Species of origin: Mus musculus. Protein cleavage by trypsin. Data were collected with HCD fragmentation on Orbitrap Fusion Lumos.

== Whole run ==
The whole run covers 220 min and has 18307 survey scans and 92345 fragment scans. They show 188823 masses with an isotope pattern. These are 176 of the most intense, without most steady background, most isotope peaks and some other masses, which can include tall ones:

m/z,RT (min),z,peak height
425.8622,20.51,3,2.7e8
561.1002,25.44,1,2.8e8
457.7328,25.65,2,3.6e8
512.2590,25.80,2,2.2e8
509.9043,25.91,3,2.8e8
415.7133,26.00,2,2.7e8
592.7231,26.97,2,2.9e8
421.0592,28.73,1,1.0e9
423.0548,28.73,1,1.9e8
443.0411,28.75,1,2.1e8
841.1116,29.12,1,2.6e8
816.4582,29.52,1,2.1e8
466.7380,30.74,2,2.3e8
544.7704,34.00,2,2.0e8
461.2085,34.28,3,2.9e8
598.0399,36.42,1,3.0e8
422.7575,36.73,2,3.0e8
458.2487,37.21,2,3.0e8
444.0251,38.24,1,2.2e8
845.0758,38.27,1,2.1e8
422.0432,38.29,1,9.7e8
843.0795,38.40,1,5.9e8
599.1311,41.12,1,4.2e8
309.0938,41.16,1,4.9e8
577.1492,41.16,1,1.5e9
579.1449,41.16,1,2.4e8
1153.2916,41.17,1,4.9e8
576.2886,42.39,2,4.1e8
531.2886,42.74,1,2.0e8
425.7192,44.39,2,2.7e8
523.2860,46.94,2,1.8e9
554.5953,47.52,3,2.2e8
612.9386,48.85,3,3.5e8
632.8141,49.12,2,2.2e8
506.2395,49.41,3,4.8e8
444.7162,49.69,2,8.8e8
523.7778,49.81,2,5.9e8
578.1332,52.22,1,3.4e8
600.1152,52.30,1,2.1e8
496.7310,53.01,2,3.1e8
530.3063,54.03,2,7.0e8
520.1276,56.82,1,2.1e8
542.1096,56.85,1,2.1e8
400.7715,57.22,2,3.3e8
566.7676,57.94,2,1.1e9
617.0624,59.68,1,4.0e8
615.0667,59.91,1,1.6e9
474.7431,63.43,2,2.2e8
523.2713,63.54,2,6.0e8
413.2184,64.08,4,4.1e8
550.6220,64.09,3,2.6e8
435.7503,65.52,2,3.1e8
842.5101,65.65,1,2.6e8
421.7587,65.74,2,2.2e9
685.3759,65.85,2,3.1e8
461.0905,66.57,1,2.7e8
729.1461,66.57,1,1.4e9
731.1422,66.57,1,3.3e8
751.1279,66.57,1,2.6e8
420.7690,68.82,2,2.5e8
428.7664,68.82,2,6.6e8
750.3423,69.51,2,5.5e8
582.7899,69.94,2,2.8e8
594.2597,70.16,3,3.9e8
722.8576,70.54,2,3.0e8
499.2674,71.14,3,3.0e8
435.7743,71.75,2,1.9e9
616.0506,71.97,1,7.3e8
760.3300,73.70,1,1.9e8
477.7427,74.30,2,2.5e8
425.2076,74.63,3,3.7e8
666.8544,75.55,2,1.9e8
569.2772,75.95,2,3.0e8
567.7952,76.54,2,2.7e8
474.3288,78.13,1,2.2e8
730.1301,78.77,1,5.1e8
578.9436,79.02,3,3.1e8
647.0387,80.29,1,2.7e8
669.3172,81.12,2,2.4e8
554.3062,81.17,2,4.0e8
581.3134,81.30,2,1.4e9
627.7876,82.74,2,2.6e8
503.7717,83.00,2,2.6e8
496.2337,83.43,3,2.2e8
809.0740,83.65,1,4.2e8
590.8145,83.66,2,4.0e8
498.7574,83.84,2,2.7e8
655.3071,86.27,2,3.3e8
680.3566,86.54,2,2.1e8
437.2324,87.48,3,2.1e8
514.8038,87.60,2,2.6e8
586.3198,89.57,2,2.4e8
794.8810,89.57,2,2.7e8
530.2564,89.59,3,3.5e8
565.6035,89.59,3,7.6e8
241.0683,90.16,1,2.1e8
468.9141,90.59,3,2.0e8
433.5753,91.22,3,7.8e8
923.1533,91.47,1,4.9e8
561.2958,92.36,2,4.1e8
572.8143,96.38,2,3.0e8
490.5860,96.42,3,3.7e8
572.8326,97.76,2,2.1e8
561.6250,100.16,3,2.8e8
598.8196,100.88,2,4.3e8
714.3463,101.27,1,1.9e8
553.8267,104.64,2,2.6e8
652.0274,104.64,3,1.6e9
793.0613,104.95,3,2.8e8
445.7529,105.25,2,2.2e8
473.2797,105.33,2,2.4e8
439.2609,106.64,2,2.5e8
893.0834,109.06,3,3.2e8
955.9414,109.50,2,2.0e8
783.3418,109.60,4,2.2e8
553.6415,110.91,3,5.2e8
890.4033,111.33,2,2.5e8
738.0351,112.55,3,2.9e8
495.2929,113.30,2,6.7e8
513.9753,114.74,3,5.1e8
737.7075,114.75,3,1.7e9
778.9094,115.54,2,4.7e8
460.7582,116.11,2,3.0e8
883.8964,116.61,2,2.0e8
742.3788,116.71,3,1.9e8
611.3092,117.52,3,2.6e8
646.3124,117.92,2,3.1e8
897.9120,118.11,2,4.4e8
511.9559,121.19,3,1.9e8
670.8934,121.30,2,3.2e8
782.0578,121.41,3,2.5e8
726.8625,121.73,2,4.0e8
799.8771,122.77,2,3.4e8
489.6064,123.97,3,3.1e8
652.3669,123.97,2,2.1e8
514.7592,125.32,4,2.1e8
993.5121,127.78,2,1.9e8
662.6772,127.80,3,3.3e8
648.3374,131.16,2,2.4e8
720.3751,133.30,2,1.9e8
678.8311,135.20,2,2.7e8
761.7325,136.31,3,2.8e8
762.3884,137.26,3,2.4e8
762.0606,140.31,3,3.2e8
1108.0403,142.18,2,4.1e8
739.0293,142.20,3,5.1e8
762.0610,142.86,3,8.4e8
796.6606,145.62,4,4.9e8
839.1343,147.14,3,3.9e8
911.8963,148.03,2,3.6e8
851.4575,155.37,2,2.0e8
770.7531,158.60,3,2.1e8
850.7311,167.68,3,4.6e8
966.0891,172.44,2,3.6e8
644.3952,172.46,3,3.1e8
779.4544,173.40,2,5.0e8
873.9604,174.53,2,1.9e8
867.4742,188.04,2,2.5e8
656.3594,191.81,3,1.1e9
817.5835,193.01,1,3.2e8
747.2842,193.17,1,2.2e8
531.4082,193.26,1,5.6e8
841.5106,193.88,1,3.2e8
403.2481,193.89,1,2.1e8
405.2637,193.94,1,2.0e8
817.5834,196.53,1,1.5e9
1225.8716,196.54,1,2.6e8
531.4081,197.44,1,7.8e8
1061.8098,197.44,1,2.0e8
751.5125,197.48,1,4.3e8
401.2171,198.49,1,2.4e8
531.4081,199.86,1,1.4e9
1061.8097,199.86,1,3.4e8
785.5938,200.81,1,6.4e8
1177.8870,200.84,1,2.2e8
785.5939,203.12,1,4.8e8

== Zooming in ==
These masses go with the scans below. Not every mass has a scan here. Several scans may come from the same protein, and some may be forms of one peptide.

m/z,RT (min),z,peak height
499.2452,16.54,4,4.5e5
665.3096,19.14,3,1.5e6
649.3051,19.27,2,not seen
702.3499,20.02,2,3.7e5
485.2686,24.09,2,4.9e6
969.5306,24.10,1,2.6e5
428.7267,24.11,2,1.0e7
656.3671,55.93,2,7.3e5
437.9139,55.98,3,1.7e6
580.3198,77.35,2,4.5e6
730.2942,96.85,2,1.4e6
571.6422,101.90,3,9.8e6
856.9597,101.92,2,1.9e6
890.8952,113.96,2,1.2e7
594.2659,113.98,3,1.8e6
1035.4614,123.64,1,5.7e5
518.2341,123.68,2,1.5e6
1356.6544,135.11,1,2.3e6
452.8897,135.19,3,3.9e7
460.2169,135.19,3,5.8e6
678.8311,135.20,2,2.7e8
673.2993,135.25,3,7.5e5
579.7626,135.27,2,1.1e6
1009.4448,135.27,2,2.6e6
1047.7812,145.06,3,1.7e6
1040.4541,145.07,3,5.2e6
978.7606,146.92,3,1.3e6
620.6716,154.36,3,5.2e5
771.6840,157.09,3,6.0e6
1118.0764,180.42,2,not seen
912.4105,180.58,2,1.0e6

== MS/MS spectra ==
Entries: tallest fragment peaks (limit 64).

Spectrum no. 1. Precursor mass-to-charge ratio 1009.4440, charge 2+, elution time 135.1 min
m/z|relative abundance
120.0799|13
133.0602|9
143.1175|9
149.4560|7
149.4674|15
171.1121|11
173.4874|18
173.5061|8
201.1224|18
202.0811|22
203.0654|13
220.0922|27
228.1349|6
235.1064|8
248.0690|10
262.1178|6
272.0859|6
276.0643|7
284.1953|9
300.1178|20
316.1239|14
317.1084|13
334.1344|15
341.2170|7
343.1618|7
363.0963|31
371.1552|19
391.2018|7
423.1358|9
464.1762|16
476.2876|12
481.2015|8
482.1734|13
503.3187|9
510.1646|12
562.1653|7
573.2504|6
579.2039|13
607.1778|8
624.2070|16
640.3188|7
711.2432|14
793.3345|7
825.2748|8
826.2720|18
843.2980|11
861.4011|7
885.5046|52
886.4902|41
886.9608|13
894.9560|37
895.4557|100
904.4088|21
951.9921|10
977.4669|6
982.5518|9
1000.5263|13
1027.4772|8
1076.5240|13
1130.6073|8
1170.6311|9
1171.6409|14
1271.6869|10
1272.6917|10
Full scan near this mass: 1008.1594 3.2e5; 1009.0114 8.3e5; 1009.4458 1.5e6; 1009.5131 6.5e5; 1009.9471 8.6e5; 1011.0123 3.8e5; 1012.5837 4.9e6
Fragment annotation: y1 133.0602; y2 220.0922; y3 334.1344; y4 481.2015; y7 843.2980; b2 171.1121; b3 284.1953; b4 341.2170; b10 1076.5240; y2-H2O 202.0811; y2-NH3 203.0654; y3-H2O 316.1239; y3-NH3 317.1084; y4-NH3 464.1762; y5-NH3 579.2039; y7-H2O 825.2748; y7-NH3 826.2720; a2 143.1175; internal DQV 343.1618; internal SC(cam)D 363.0963; internal SC(cam)DF 510.1646; imm(F) 120.0799
Possible peptides:
1) GILGYTEDQVVSC(cam)DFNSN (almost certain)
From: Glyceraldehyde-3-phosphate dehydrogenase (Gapdh, P16858)

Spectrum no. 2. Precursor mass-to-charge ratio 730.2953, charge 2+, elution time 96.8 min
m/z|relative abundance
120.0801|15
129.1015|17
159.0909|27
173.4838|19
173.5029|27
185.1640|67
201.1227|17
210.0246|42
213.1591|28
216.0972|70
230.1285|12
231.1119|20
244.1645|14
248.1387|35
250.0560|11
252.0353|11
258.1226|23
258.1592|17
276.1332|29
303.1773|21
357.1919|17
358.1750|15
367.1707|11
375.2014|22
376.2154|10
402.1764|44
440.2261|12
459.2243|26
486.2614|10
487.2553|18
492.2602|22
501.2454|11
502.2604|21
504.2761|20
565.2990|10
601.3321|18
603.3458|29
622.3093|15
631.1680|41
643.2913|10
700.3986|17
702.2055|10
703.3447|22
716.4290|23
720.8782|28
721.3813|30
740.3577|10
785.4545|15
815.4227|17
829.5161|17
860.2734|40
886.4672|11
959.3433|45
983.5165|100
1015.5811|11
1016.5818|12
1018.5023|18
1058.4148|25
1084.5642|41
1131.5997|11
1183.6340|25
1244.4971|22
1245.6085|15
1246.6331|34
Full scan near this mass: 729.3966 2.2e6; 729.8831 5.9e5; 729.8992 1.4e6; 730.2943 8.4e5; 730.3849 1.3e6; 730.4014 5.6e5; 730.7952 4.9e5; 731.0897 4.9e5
Fragment annotation: nothing assigned
Possible peptides:
1) ADDDGVYLC(cam)EM(ox)R (about even)
From: Obscurin-like protein 1 (Obsl1, D3YYU8), if the peptide is right
Further peaks fit a co-eluting peptide: QFVTPADVVSGNPK/2 at m/z 729.88, with y2 244.1645; b2 276.1332; b3 375.2014; y5 502.2604; y6 601.3321; y7 700.3986; y8 815.4227; y9 886.4672; y10 983.5165; y11 1084.5642; y12 1183.6340

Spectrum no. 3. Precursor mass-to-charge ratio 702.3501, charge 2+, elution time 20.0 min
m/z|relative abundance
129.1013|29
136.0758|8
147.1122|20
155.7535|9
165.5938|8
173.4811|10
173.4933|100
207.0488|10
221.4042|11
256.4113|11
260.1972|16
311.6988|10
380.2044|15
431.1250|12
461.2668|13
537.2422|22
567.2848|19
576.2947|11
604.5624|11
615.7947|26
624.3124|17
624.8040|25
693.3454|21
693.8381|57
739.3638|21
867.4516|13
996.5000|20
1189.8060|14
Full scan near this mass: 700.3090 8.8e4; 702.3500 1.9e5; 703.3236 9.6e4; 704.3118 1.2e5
Fragment annotation: y1 147.1122; y2 260.1972; y4 461.2668; y5 576.2947; y6 739.3638; y7 867.4516; y8 996.5000; y9++ 567.2848; y10++ 624.3124; b5 537.2422; y10-NH3++ 615.7947; a2 129.1013; parent-H2O++ 693.3454; parent-NH3++ 693.8381; imm(Y) 136.0758
Possible peptides:
1) GVNHEKYDNSLK (almost certain)
From: Glyceraldehyde-3-phosphate dehydrogenase (Gapdh, P16858)

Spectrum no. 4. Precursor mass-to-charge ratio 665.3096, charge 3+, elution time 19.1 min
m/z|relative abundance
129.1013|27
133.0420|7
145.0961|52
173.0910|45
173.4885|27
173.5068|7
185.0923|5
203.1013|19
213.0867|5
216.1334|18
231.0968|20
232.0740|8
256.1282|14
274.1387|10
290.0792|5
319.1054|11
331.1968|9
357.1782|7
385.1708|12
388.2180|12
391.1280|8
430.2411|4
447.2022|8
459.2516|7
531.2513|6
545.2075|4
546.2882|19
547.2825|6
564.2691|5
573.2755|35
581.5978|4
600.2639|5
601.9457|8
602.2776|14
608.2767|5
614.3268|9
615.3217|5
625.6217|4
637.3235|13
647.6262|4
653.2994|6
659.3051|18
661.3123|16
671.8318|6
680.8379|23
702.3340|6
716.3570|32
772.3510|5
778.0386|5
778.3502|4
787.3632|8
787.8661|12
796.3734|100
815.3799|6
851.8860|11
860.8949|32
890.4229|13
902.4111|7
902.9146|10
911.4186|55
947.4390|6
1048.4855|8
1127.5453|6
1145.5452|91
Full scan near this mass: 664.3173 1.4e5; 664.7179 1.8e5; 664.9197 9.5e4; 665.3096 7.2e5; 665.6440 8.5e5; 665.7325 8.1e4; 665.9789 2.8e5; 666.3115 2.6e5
Fragment annotation: y3 331.1968; y4 388.2180; y5 459.2516; y6 546.2882; y7 661.3123; y9 890.4229; y11 1048.4855; y12 1145.5452; y12++ 573.2755; y13++ 637.3235; y14++ 680.8379; y15++ 716.3570; y16++ 796.3734; y17++ 860.8949; y18++ 911.4186; b2 173.0910; b3 274.1387; y1-H2O 129.1013; y2-H2O 216.1334; y8-NH3 772.3510; y12-H2O 1127.5453; y12-H2O++ 564.2691; y14-H2O++ 671.8318; y16-H2O++ 787.3632; y16-NH3++ 787.8661; y17-H2O++ 851.8860; y18-H2O++ 902.4111; y18-NH3++ 902.9146; b3-H2O 256.1282; b4-H2O 385.1708; b5-H2O 545.2075; a2 145.0961; parent-H2O+++ 659.3051; internal PS 185.0923; internal TT 203.1013; internal TE-H2O 213.0867; internal TE 231.0968; internal C(cam)A 232.0740; internal EC(cam) 290.0792; internal C(cam)AS 319.1054; internal PGTT 357.1782; internal TEC(cam) 391.1280; internal C(cam)ASK 447.2022; internal PGTTQD 600.2639; imm(C(cam)) 133.0420
Possible peptides:
1) TATEC(cam)ASKPGTTQDSAGPSK (almost certain)
From: Replication termination factor 2 (Rtf2, Q99K95)

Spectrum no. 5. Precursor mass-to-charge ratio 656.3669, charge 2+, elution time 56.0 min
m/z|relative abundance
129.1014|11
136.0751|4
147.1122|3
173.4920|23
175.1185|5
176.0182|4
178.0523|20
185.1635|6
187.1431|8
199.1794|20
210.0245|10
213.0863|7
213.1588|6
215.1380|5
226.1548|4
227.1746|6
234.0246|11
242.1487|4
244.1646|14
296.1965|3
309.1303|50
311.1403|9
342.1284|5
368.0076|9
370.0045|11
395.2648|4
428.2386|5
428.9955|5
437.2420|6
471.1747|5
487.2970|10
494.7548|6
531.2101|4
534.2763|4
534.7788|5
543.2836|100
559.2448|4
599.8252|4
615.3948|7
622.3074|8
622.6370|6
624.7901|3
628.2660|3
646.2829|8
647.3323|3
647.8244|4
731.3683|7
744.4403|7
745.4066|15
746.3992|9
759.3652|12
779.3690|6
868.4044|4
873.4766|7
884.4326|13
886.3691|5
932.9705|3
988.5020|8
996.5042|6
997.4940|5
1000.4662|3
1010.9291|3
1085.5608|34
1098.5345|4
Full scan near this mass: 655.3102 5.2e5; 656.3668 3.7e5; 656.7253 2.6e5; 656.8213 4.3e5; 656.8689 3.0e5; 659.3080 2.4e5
Fragment annotation: y1 175.1185; y4 487.2970; y5 615.3948; y6 744.4403; y7 873.4766; y7++ 437.2420; y8 988.5020; y8++ 494.7548; y9 1085.5608; y9++ 543.2836; y10++ 599.8252; b2 227.1746; y7-H2O++ 428.2386; y9-H2O++ 534.2763; a2 199.1794; internal PDE 342.1284; internal PDEE 471.1747; y9-H2O++ isotope 534.7788
Possible peptides:
1) LIPDEEKAQLR (almost certain)
From: Pyrin and HIN domain-containing protein 1 (Pyhin1, Q8BV49)

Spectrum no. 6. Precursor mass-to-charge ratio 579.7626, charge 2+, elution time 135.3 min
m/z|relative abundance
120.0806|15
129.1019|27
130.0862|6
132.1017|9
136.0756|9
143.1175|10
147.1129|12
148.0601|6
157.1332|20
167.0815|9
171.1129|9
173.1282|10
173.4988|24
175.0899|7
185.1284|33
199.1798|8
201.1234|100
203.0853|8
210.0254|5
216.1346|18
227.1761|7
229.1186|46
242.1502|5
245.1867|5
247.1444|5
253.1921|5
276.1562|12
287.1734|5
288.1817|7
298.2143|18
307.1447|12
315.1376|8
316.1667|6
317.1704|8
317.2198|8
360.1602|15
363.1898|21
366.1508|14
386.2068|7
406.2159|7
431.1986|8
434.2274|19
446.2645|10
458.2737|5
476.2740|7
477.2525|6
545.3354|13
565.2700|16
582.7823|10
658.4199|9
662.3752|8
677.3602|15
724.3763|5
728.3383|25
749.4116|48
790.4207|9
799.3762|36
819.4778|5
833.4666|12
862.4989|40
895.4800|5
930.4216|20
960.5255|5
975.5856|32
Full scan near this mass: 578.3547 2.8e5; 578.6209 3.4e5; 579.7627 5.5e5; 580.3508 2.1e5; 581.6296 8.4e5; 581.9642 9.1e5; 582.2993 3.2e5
Fragment annotation: y1 148.0601; y2 276.1562; y3 363.1898; y4 434.2274; y5 565.2700; y6 728.3383; y7 799.3762; y8 930.4216; b2 229.1186; b3 360.1602; b4 431.1986; a2 201.1234; internal ASK 287.1734; internal MAY 366.1508; imm(Y) 136.0756
Possible peptides:
1) DLMAYMASKE (almost certain)
From: Glyceraldehyde-3-phosphate dehydrogenase (Gapdh, P16858)

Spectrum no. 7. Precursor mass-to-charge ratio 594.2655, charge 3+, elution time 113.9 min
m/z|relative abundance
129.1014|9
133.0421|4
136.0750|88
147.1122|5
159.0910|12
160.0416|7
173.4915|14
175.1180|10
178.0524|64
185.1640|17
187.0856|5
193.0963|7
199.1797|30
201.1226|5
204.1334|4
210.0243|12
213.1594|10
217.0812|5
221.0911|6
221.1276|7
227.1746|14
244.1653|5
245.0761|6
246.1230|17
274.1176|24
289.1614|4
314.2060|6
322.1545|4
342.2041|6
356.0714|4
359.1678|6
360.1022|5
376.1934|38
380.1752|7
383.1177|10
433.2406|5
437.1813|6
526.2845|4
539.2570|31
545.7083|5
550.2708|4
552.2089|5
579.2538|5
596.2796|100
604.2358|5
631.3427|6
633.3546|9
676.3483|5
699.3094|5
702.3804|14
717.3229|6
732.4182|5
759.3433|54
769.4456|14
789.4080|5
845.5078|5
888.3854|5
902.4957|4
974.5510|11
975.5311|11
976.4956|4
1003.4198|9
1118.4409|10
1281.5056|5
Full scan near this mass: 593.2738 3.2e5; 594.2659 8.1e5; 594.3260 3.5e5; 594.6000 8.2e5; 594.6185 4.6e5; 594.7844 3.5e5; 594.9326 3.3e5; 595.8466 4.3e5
Fragment annotation: y1 175.1180; y2 289.1614; y3 376.1934; y4 539.2570; y5 596.2796; y6 759.3433; y6++ 380.1752; y7 888.3854; y8 1003.4198; y9 1118.4409; y10 1281.5056; b2 227.1746; b3 314.2060; y3-NH3 359.1678; y5-NH3 579.2538; a2 199.1797; internal YG-CO 193.0963; internal IS 201.1226; internal N(deam)E-CO 217.0812; internal YG 221.0911; internal N(deam)E 245.0761; internal SW-CO 246.1230; internal SW 274.1176; internal DN(deam)E 360.1022; internal SWY 437.1813; internal ISWY 550.2708; internal SWYD 552.2089; imm(Y) 136.0750; imm(W) 159.0910
Possible peptides:
1) LISWYDN(deam)EYGYSNR (almost certain)
From: Glyceraldehyde-3-phosphate dehydrogenase (Gapdh, P16858)

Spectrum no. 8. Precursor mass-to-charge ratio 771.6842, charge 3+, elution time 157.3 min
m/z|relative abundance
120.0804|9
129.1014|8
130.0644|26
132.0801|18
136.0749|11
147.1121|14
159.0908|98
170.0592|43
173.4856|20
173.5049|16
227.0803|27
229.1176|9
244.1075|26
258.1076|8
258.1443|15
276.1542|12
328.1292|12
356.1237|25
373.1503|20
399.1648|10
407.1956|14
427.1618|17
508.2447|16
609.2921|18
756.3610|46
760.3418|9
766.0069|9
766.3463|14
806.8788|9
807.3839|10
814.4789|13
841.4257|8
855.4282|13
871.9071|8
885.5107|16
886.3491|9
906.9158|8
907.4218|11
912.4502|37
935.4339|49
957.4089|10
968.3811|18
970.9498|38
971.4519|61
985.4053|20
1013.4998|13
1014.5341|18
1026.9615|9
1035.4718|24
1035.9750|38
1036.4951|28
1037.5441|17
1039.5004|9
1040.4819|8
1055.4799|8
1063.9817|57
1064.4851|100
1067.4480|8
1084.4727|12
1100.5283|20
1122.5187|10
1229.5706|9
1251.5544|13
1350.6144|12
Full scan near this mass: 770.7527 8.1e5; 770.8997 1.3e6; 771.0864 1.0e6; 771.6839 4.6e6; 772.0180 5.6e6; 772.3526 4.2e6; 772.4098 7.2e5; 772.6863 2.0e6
Fragment annotation: nothing assigned
Possible peptides: not identified

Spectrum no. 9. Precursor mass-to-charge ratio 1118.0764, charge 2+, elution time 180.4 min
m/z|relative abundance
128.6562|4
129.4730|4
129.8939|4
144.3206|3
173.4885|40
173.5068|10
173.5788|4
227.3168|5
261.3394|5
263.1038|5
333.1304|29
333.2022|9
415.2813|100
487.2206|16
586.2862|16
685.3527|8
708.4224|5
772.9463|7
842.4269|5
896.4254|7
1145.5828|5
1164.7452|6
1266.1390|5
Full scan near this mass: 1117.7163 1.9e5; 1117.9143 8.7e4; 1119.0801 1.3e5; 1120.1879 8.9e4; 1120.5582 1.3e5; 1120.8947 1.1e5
Fragment annotation: y7 896.4254; b4 487.2206; b5 586.2862; b6 685.3527
Possible peptides:
1) (pyro)-QLFDVVIVQADKPNFFTDR (about even)
From: 5'-nucleotidase domain containing 2 (Nt5dc2, A0A2I3BR81), if the peptide is right

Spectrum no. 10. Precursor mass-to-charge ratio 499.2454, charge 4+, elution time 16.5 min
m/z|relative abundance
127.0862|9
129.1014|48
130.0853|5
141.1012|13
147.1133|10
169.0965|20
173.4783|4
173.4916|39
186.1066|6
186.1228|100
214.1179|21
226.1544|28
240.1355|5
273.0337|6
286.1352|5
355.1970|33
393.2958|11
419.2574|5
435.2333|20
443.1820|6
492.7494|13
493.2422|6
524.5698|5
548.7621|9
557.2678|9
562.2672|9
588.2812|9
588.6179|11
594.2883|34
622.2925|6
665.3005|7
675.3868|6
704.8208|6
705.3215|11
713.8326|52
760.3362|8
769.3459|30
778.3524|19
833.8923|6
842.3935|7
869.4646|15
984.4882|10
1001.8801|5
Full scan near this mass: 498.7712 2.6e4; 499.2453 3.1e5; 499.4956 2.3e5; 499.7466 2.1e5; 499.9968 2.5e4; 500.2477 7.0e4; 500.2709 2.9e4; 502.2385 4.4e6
Fragment annotation: y1 147.1133; y4 419.2574; y6 675.3868; y8 869.4646; y8++ 435.2333; y9 984.4882; y9++ 492.7494; y10++ 557.2678; y12++ 665.3005; y13++ 713.8326; y14++ 778.3524; y15++ 842.3935; y16+++ 594.2883; b2 214.1179; y1-H2O 129.1014; y1-NH3 130.0853; y10-NH3++ 548.7621; y13-H2O++ 704.8208; y13-NH3++ 705.3215; y14-H2O++ 769.3459; y15-NH3++ 833.8923; a2 186.1228; internal PK 226.1544; internal PKE 355.1970
Possible peptides:
1) NVPKEPSEEN(deam)GHQQGSKK (almost certain)
From: Pyrin and HIN domain-containing protein 1 (Pyhin1, Q8BV49)

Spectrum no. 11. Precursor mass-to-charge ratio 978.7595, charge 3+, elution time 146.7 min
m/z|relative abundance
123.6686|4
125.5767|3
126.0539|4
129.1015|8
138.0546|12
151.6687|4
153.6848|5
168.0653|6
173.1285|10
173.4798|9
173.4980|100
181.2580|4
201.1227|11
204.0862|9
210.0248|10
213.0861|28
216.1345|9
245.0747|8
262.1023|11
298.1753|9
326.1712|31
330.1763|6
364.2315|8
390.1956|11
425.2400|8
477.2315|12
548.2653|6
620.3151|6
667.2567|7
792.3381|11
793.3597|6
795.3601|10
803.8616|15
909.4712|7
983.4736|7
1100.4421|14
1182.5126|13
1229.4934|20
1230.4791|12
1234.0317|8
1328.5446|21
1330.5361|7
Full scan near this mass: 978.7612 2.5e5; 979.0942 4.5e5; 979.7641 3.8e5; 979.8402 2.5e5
Fragment annotation: y2 262.1023; y3 390.1956; y4 477.2315; y5 548.2653; y7 792.3381; y10 1182.5126; y14++ 803.8616; b11 1100.4421; b12 1229.4934; b13 1328.5446; y2-NH3 245.0747; y14-NH3++ 795.3601; internal EVP 326.1712; internal SKN 330.1763; internal VPDL 425.2400
Possible peptides:
1) APLATGEDDDDEVPDLVENFDEASKNE (highly likely)
From: Transcription factor BTF3 (Btf3, Q64152)

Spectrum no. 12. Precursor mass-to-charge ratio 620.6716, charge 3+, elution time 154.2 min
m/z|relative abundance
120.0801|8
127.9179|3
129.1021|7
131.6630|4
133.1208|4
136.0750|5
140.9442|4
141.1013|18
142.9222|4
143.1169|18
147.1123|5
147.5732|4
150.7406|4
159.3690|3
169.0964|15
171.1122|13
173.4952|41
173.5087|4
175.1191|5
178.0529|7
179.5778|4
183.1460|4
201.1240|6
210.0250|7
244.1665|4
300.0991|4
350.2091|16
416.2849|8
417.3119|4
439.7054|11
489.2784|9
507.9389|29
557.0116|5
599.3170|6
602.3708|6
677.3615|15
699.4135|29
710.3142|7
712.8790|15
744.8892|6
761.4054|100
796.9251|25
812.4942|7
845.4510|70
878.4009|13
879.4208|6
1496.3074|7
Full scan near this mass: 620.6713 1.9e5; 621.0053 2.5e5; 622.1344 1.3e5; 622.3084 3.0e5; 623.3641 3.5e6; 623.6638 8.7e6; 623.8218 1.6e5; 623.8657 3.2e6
Fragment annotation: y1 175.1191; y4 489.2784; y6 699.4135; y6++ 350.2091; y7 812.4942; y10++ 599.3170; y12++ 677.3615; y13++ 712.8790; y14++ 761.4054; y15++ 796.9251; y16++ 845.4510; b2 171.1122; a2 143.1169; internal AP-CO 141.1013; internal AP 169.0964; internal IS 201.1240; imm(F) 120.0801
Possible peptides:
1) VAPAPAGVFTDIPISNIR and a sodium ion in place of a proton (+21.982 Da), position not fixed by the fragments (highly likely)
From: Dihydrolipoyllysine-residue acetyltransferase component of pyruvate dehydrogenase complex, mitochondrial (Dlat, Q8BMF4)

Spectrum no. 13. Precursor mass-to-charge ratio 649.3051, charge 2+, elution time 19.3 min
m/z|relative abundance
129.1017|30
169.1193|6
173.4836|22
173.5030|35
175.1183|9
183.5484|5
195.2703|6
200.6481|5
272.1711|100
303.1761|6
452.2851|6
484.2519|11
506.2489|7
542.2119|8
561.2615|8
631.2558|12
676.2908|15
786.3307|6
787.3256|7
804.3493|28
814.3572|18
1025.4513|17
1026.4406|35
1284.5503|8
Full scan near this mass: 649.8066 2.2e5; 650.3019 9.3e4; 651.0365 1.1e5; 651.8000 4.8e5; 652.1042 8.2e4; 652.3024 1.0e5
Fragment annotation: y1 175.1183; y2 272.1711; y4 484.2519; y9 1025.4513; b8 814.3572; b10 1026.4406; internal PEEAD 542.2119
Possible peptides:
1) SGKPEEADPDPR (highly likely)
From: Replication termination factor 2 (Rtf2, Q99K95)

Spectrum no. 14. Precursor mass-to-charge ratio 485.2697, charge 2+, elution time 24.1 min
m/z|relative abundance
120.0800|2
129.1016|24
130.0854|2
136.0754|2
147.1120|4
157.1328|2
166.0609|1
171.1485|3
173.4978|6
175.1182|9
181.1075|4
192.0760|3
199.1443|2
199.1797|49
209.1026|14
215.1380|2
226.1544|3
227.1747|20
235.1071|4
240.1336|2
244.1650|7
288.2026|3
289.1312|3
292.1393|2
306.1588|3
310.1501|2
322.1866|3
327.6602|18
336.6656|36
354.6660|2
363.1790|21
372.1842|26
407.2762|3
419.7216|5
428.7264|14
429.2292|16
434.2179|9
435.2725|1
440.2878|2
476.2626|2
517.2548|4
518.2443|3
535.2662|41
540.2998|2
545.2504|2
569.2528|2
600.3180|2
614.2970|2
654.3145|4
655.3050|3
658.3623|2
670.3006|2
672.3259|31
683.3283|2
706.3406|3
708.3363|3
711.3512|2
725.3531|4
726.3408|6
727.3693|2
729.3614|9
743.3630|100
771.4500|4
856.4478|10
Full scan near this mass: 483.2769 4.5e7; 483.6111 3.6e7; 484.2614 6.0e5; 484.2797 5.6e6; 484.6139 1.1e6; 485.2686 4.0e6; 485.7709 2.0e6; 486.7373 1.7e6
Fragment annotation: y1 175.1182; y2 306.1588; y3 434.2179; y4 535.2662; y5 672.3259; y5++ 336.6656; y6 743.3630; y6++ 372.1842; y7 856.4478; y7++ 428.7264; b2 227.1747; b4 435.2725; y2-NH3 289.1312; y4-H2O 517.2548; y4-NH3 518.2443; y5-H2O 654.3145; y5-NH3 655.3050; y5-H2O++ 327.6602; y6-H2O 725.3531; y6-NH3 726.3408; y6-H2O++ 363.1790; y7-H2O++ 419.7216; a2 199.1797; a4 407.2762; parent-H2O++ 476.2626; internal AH-CO 181.1075; internal AH 209.1026; internal AHT-H2O 292.1393; internal AHT 310.1501; internal IAH 322.1866
Possible peptides:
1) IIAHTQMR (almost certain)
From: Large ribosomal subunit protein uL3 (Rpl3, P27659)

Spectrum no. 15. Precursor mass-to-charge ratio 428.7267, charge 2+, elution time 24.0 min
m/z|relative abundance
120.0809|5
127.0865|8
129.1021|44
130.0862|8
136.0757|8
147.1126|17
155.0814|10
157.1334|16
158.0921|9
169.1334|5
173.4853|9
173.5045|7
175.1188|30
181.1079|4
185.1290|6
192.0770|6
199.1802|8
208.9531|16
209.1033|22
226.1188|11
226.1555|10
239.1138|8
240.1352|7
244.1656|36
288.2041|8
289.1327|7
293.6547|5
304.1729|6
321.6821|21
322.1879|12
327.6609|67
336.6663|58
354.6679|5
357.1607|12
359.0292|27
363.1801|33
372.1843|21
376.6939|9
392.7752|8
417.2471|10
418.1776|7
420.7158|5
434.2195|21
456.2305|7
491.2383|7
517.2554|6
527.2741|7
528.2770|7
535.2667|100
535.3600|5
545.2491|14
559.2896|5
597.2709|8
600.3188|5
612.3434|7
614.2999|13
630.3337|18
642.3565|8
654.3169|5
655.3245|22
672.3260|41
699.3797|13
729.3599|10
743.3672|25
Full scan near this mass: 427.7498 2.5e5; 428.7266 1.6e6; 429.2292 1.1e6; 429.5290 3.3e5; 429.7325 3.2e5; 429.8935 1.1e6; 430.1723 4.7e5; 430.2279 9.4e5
Relative to scan 14, the neutral mass is about 113.09 Da lighter. The two peak together, so the shorter may have broken off the longer in the ion source. Recurring here: scan 14's y1, y3, y4, y5, y5++, y6 and y6++. Shifted by that mass: scan 14's b4 to 322.1879 (b3 here).
Fragment annotation: y1 175.1188; y3 434.2195; y4 535.2667; y5 672.3260; y5++ 336.6663; y6 743.3672; y6++ 372.1843; b2 185.1290; b3 322.1879; y1-NH3 158.0921; y2-NH3 289.1327; y4-H2O 517.2554; y5-H2O 654.3169; y5-H2O++ 327.6609; y6-H2O++ 363.1801; a2 157.1334; internal AH-CO 181.1079; internal AH 209.1033; internal HT 239.1138
Possible peptides:
1) IAHTQMR (almost certain)
From: Large ribosomal subunit protein uL3 (Rpl3, P27659)

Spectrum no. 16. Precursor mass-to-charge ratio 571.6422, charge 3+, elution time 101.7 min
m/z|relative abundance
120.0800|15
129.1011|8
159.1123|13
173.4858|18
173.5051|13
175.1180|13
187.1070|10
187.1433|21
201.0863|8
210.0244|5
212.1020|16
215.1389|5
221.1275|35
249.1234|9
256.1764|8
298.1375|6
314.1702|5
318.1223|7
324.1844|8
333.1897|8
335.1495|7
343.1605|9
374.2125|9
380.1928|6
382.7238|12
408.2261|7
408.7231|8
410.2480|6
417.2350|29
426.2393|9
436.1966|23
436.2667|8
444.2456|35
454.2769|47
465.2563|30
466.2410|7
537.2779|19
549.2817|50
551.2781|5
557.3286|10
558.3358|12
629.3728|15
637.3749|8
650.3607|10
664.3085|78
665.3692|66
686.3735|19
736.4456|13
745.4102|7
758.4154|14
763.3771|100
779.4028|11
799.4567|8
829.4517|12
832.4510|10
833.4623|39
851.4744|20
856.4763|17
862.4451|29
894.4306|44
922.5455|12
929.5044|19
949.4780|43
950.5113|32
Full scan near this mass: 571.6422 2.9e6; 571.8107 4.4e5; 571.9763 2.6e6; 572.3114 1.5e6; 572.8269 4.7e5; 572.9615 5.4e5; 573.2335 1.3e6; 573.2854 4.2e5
Fragment annotation: y1 175.1180; y2 335.1495; y3 436.1966; y4 549.2817; y5 664.3085; y6 763.3771; y7 862.4451; y8 949.4780; b2 256.1764; b4 454.2769; b6 665.3692; b6++ 333.1897; b7++ 382.7238; b8 851.4744; b8++ 426.2393; y2-NH3 318.1223; y8-H2O++ 466.2410; b2-NH3++ 120.0800; b4-H2O 436.2667; b6-H2O++ 324.1844; b7-NH3++ 374.2125; b8-H2O 833.4623; b8-H2O++ 417.2350; a6 637.3749; internal VS-CO 159.1123; internal VS 187.1070; internal LT-CO 187.1433; internal PN 212.1020; internal LT 215.1389; internal VVD 314.1702
Possible peptides:
1) RVPTPNVSVVDLTC(cam)R (almost certain)
From: Glyceraldehyde-3-phosphate dehydrogenase (Gapdh, P16858) (or a close relative)

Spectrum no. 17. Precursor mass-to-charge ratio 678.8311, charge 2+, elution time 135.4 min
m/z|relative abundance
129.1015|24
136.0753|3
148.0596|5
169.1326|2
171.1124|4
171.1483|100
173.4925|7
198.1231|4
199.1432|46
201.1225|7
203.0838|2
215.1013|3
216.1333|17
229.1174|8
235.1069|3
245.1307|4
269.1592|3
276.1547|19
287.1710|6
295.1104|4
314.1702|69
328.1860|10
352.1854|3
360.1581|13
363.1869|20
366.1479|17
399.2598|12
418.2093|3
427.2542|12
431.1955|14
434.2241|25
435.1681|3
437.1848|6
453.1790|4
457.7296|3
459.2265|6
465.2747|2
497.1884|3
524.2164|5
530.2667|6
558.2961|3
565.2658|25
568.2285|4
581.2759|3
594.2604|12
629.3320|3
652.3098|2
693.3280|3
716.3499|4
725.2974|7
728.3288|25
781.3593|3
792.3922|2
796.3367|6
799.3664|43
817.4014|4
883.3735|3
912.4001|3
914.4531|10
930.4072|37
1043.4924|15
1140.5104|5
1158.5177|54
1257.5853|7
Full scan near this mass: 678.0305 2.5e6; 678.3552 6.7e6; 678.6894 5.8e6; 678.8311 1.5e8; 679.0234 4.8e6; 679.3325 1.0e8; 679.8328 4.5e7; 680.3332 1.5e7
Against scan 6, this peptide measures about 198.14 Da heavier. Recurring here: scan 6's y1, y2, y3, y4, y5, y6, y7 and y8. Moved by the same mass: that scan's b2 to 427.2542 (b4 here), b3 to 558.2961 (b5 here), b4 to 629.3320 (b6 here).
Fragment annotation: y1 148.0596; y2 276.1547; y3 363.1869; y4 434.2241; y5 565.2658; y6 728.3288; y7 799.3664; y8 930.4072; y9 1043.4924; y10 1158.5177; y11 1257.5853; b2 199.1432; b3 314.1702; b4 427.2542; b5 558.2961; b6 629.3320; b7 792.3922; y7-H2O 781.3593; y8-H2O 912.4001; y10-H2O 1140.5104; a2 171.1483; a4 399.2598; internal SK-H2O 198.1231; internal DL-CO 201.1225; internal MA 203.0838; internal VD 215.1013; internal SK 216.1333; internal DL 229.1174; internal AY 235.1069; internal LM 245.1307; internal ASK-H2O 269.1592; internal ASK 287.1710; internal YM 295.1104; internal VDL 328.1860; internal DLM 360.1581; internal MAY 366.1479; internal MASK 418.2093; internal DLMA 431.1955; internal AYMA 437.1848; internal YMAS 453.1790; internal VDLM 459.2265; internal MAYM 497.1884; imm(Y) 136.0753
Possible peptides:
1) VVDLMAYMASKE (almost certain)
From: Glyceraldehyde-3-phosphate dehydrogenase (Gapdh, P16858)

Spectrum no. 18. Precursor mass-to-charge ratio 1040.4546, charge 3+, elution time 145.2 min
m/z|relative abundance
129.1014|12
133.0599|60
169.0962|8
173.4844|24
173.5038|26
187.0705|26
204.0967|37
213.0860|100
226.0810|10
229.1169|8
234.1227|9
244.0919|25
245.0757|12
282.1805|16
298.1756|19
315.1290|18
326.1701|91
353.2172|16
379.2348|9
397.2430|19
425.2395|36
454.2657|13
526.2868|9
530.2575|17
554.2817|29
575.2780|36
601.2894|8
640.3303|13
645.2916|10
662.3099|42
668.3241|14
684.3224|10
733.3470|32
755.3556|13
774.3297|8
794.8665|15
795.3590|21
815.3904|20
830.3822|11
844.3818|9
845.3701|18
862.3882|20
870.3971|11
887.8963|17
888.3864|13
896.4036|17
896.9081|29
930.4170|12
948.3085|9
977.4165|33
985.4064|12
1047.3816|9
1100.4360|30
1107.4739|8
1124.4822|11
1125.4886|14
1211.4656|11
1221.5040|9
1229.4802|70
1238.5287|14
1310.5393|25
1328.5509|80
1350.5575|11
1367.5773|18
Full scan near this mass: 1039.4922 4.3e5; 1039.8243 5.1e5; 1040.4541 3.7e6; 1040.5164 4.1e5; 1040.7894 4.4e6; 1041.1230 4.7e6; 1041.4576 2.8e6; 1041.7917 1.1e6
Relative to scan 11, this peptide measures about 185.09 Da heavier. The peaks in common include that scan's b11, b12 and b13. Shifted by that mass: scan 11's y3 to 575.2780 (y5 here), y4 to 662.3099 (y6 here), y5 to 733.3470 (y7 here), y7 to 977.4165 (y9 here), y10 to 1367.5773 (y12 here).
Fragment annotation: y1 133.0599; y2 204.0967; y5 575.2780; y6 662.3099; y7 733.3470; y8 862.3882; y9 977.4165; y10 1124.4822; y11 1238.5287; y12 1367.5773; y16++ 896.4036; y20++ 1125.4886; b2 169.0962; b3 282.1805; b4 353.2172; b5 454.2657; b7 640.3303; b8 755.3556; b10 985.4064; b11 1100.4360; b12 1229.4802; b13 1328.5509; y2-NH3 187.0705; y3-H2O 315.1290; y8-H2O 844.3818; y8-NH3 845.3701; y11-NH3 1221.5040; y16-NH3++ 887.8963; b12-H2O 1211.4656; b13-H2O 1310.5393; internal PD 213.0860; internal EN-H2O 226.0810; internal EV 229.1169; internal EN 244.0919; internal ED 245.0757; internal EVP 326.1701; internal VPDL 425.2395; internal PDLVE 554.2817; internal PDLVEN 668.3241; y16++ isotope 896.9081
Possible peptides:
1) APLATGEDDDDEVPDLVENFDEASKNEAN (almost certain)
From: Transcription factor BTF3 (Btf3, Q64152)

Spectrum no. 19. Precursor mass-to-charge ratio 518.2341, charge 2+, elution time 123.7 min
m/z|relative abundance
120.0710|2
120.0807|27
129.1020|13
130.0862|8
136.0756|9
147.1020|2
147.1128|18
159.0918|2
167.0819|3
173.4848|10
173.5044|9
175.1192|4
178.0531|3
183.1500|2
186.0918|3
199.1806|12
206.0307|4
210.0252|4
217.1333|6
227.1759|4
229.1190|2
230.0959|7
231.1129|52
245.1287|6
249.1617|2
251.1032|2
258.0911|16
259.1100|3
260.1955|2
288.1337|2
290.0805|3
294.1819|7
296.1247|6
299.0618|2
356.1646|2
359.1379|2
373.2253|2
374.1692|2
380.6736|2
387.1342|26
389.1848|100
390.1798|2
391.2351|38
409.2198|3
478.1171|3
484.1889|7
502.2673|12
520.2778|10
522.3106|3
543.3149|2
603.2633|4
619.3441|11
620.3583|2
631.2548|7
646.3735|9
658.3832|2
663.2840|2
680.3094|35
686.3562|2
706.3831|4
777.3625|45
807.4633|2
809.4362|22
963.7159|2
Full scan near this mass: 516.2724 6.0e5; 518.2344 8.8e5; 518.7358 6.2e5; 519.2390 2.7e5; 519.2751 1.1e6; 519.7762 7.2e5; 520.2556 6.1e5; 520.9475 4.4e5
Fragment annotation: y1 147.1128; y2 294.1819; y3 391.2351; y4 520.2778; y5 680.3094; y6 777.3625; y6++ 389.1848; b2 259.1100; b3 356.1646; y1-H2O 129.1020; y1-NH3 130.0862; y3-H2O 373.2253; y4-H2O 502.2673; y5-NH3 663.2840; y6-NH3++ 380.6736; a2 231.1129; internal FP-CO 217.1333; internal PC(cam)-CO 230.0959; internal FP 245.1287; internal PC(cam) 258.0911; internal C(cam)E 290.0805; internal EPF 374.1692; internal PC(cam)E 387.1342; internal PC(cam)EP 484.1889; internal PC(cam)EPF 631.2548; imm(F) 120.0807
Possible peptides:
1) (pyro)-QFPC(cam)EPFK (almost certain)
From: Aspartate--tRNA ligase, cytoplasmic (Dars1, Q922B2)

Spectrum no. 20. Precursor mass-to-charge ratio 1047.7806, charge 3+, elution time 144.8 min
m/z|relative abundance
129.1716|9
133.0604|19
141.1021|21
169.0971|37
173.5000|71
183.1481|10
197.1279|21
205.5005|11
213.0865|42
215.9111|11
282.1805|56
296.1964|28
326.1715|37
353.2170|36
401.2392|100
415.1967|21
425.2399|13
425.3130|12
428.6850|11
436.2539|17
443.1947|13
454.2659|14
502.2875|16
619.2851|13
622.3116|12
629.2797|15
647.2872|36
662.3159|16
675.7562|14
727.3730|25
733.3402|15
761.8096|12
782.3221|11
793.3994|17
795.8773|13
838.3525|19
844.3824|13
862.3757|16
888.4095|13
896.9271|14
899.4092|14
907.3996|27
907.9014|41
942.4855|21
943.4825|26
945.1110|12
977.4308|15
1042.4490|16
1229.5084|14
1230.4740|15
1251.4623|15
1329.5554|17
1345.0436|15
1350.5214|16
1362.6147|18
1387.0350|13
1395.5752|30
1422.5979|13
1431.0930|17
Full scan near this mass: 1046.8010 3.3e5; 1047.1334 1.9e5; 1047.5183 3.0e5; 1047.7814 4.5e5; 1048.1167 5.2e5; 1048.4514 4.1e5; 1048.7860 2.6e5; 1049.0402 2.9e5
Fragment annotation: y1 133.0604; y7 733.3402; y8 862.3757; b2 169.0971; b3 282.1805; b4 353.2170; b5 454.2659; b7 662.3159; b12 1251.4623; b13 1350.5214; y8-H2O 844.3824; b5-H2O 436.2539; a2 141.1021; internal EVP 326.1715; internal VPDL 425.2399
Possible peptides:
1) APLATGEDDDDEVPDLVENFDEASKNEAN, carrying a sodium ion in place of a proton (+21.982 Da) at an undetermined site (about even)
From: Transcription factor BTF3 (Btf3, Q64152), if the peptide is right

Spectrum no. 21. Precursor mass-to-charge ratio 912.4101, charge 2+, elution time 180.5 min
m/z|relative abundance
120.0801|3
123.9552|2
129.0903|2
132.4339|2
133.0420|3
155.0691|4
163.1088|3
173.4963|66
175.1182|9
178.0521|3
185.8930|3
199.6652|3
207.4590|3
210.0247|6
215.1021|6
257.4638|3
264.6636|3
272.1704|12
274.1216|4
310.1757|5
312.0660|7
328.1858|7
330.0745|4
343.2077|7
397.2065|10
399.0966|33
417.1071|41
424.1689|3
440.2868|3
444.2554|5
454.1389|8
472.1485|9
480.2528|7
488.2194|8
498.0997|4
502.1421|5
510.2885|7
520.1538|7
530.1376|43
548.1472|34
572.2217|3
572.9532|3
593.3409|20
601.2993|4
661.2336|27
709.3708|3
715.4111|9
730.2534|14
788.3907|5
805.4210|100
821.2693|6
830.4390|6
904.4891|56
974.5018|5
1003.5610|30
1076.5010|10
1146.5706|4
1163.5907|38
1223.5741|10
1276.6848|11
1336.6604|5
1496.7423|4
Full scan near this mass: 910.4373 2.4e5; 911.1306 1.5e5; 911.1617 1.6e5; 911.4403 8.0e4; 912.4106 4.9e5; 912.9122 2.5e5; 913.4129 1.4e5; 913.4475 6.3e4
Fragment annotation: y1 175.1182; y4 480.2528; y5 593.3409; y7 805.4210; y8 904.4891; y9 1003.5610; y10 1163.5907; y11 1276.6848; b3 330.0745; b4 417.1071; b5 548.1472; b6 661.2336; b7 821.2693; y7-NH3 788.3907; y10-NH3 1146.5706; b3-H2O 312.0660; b4-H2O 399.0966; b5-H2O 530.1376; a5 520.1538; internal LC(cam) 274.1216; imm(F) 120.0801; imm(C(cam)) 133.0420
Possible peptides:
1) C(pyrocam)GESMLC(cam)VVPDISAFR (more likely than not)
From: Recombining binding protein suppressor of hairless (Rbpj, P31266), if the peptide is right

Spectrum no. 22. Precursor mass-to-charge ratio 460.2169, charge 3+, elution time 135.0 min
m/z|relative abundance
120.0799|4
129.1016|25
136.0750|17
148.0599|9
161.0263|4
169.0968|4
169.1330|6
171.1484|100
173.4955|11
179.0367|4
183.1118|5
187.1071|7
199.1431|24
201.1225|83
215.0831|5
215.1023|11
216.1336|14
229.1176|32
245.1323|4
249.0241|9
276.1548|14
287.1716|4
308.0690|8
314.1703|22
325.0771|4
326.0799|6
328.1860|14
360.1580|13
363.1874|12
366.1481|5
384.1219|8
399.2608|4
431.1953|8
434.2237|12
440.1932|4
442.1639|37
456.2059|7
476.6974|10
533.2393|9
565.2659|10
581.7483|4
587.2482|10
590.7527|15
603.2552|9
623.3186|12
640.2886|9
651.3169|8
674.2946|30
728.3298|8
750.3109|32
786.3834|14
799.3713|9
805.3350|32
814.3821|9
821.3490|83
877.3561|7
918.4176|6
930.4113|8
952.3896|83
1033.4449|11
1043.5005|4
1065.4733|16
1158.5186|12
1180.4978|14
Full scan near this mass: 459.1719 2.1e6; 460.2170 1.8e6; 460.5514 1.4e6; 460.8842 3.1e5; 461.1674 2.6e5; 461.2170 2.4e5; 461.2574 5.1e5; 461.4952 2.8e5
Fragment annotation: nothing assigned
Possible peptides: unidentified

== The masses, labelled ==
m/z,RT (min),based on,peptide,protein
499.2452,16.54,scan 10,NVPKEPSEEN(deam)GHQQGSKK,Pyhin1
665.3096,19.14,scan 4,TATEC(cam)ASKPGTTQDSAGPSK,Rtf2
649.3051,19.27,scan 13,SGKPEEADPDPR,Rtf2
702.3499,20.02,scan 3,GVNHEKYDNSLK,Gapdh
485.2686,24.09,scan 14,IIAHTQMR,Rpl3
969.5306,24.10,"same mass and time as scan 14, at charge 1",IIAHTQMR,Rpl3
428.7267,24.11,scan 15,IAHTQMR,Rpl3
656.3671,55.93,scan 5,LIPDEEKAQLR,Pyhin1
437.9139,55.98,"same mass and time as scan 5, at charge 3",LIPDEEKAQLR,Pyhin1
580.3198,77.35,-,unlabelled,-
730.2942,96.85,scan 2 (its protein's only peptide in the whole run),ADDDGVYLC(cam)EM(ox)R (uncertain),"Obsl1, if the peptide is right (rests on one peptide)"
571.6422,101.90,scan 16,RVPTPNVSVVDLTC(cam)R,Gapdh (or a close relative)
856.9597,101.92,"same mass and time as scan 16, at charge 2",RVPTPNVSVVDLTC(cam)R,Gapdh (or a close relative)
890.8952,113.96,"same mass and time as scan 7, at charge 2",LISWYDN(deam)EYGYSNR,Gapdh
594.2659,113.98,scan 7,LISWYDN(deam)EYGYSNR,Gapdh
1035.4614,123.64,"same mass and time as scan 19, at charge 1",(pyro)-QFPC(cam)EPFK,Dars1
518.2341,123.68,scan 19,(pyro)-QFPC(cam)EPFK,Dars1
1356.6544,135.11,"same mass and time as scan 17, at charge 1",VVDLMAYMASKE,Gapdh
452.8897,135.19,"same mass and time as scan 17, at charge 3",VVDLMAYMASKE,Gapdh
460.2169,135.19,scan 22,unlabelled,-
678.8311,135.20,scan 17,VVDLMAYMASKE,Gapdh
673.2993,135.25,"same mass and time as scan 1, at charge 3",GILGYTEDQVVSC(cam)DFNSN,Gapdh
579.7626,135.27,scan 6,DLMAYMASKE,Gapdh
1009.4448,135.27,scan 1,GILGYTEDQVVSC(cam)DFNSN,Gapdh
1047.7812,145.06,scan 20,"APLATGEDDDDEVPDLVENFDEASKNEAN, carrying a sodium ion in place of a proton (+21.982 Da) at an undetermined site (only a guess)","Btf3, if the peptide is right"
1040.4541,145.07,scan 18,APLATGEDDDDEVPDLVENFDEASKNEAN,Btf3
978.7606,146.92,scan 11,APLATGEDDDDEVPDLVENFDEASKNE,Btf3
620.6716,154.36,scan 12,"VAPAPAGVFTDIPISNIR plus a sodium ion in place of a proton (+21.982 Da), site not determined",Dlat
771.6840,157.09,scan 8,unlabelled,-
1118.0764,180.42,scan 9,(pyro)-QLFDVVIVQADKPNFFTDR (uncertain),"Nt5dc2, if the peptide is right"
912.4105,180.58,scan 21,C(pyrocam)GESMLC(cam)VVPDISAFR (uncertain),"Rbpj, if the peptide is right"

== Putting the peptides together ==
- Scans 1, 3, 6, 7, 16 and 17: 6 peptides of Glyceraldehyde-3-phosphate dehydrogenase (Gapdh, P16858). These scans cover residues 132-143, 232-246, 270-287 and 308-333 of its 333 residues. 1 of the peptides could also come from a close relative.
- Scans 4 and 13: 2 peptides of Replication termination factor 2 (Rtf2, Q99K95). These scans cover residues 204-223 and 226-237 of its 307 residues.
- Scans 5 and 10: 2 peptides of Pyrin and HIN domain-containing protein 1 (Pyhin1, Q8BV49). These scans cover residues 219-236 and 396-406 of its 420 residues.
- Scans 11 and 18: 2 peptides of Transcription factor BTF3 (Btf3, Q64152). These scans cover residues 176-204 of its 204 residues. Scan 20 may belong here too.
- Scans 14 and 15: 2 peptides of Large ribosomal subunit protein uL3 (Rpl3, P27659). These scans cover residues 162-169 of its 403 residues.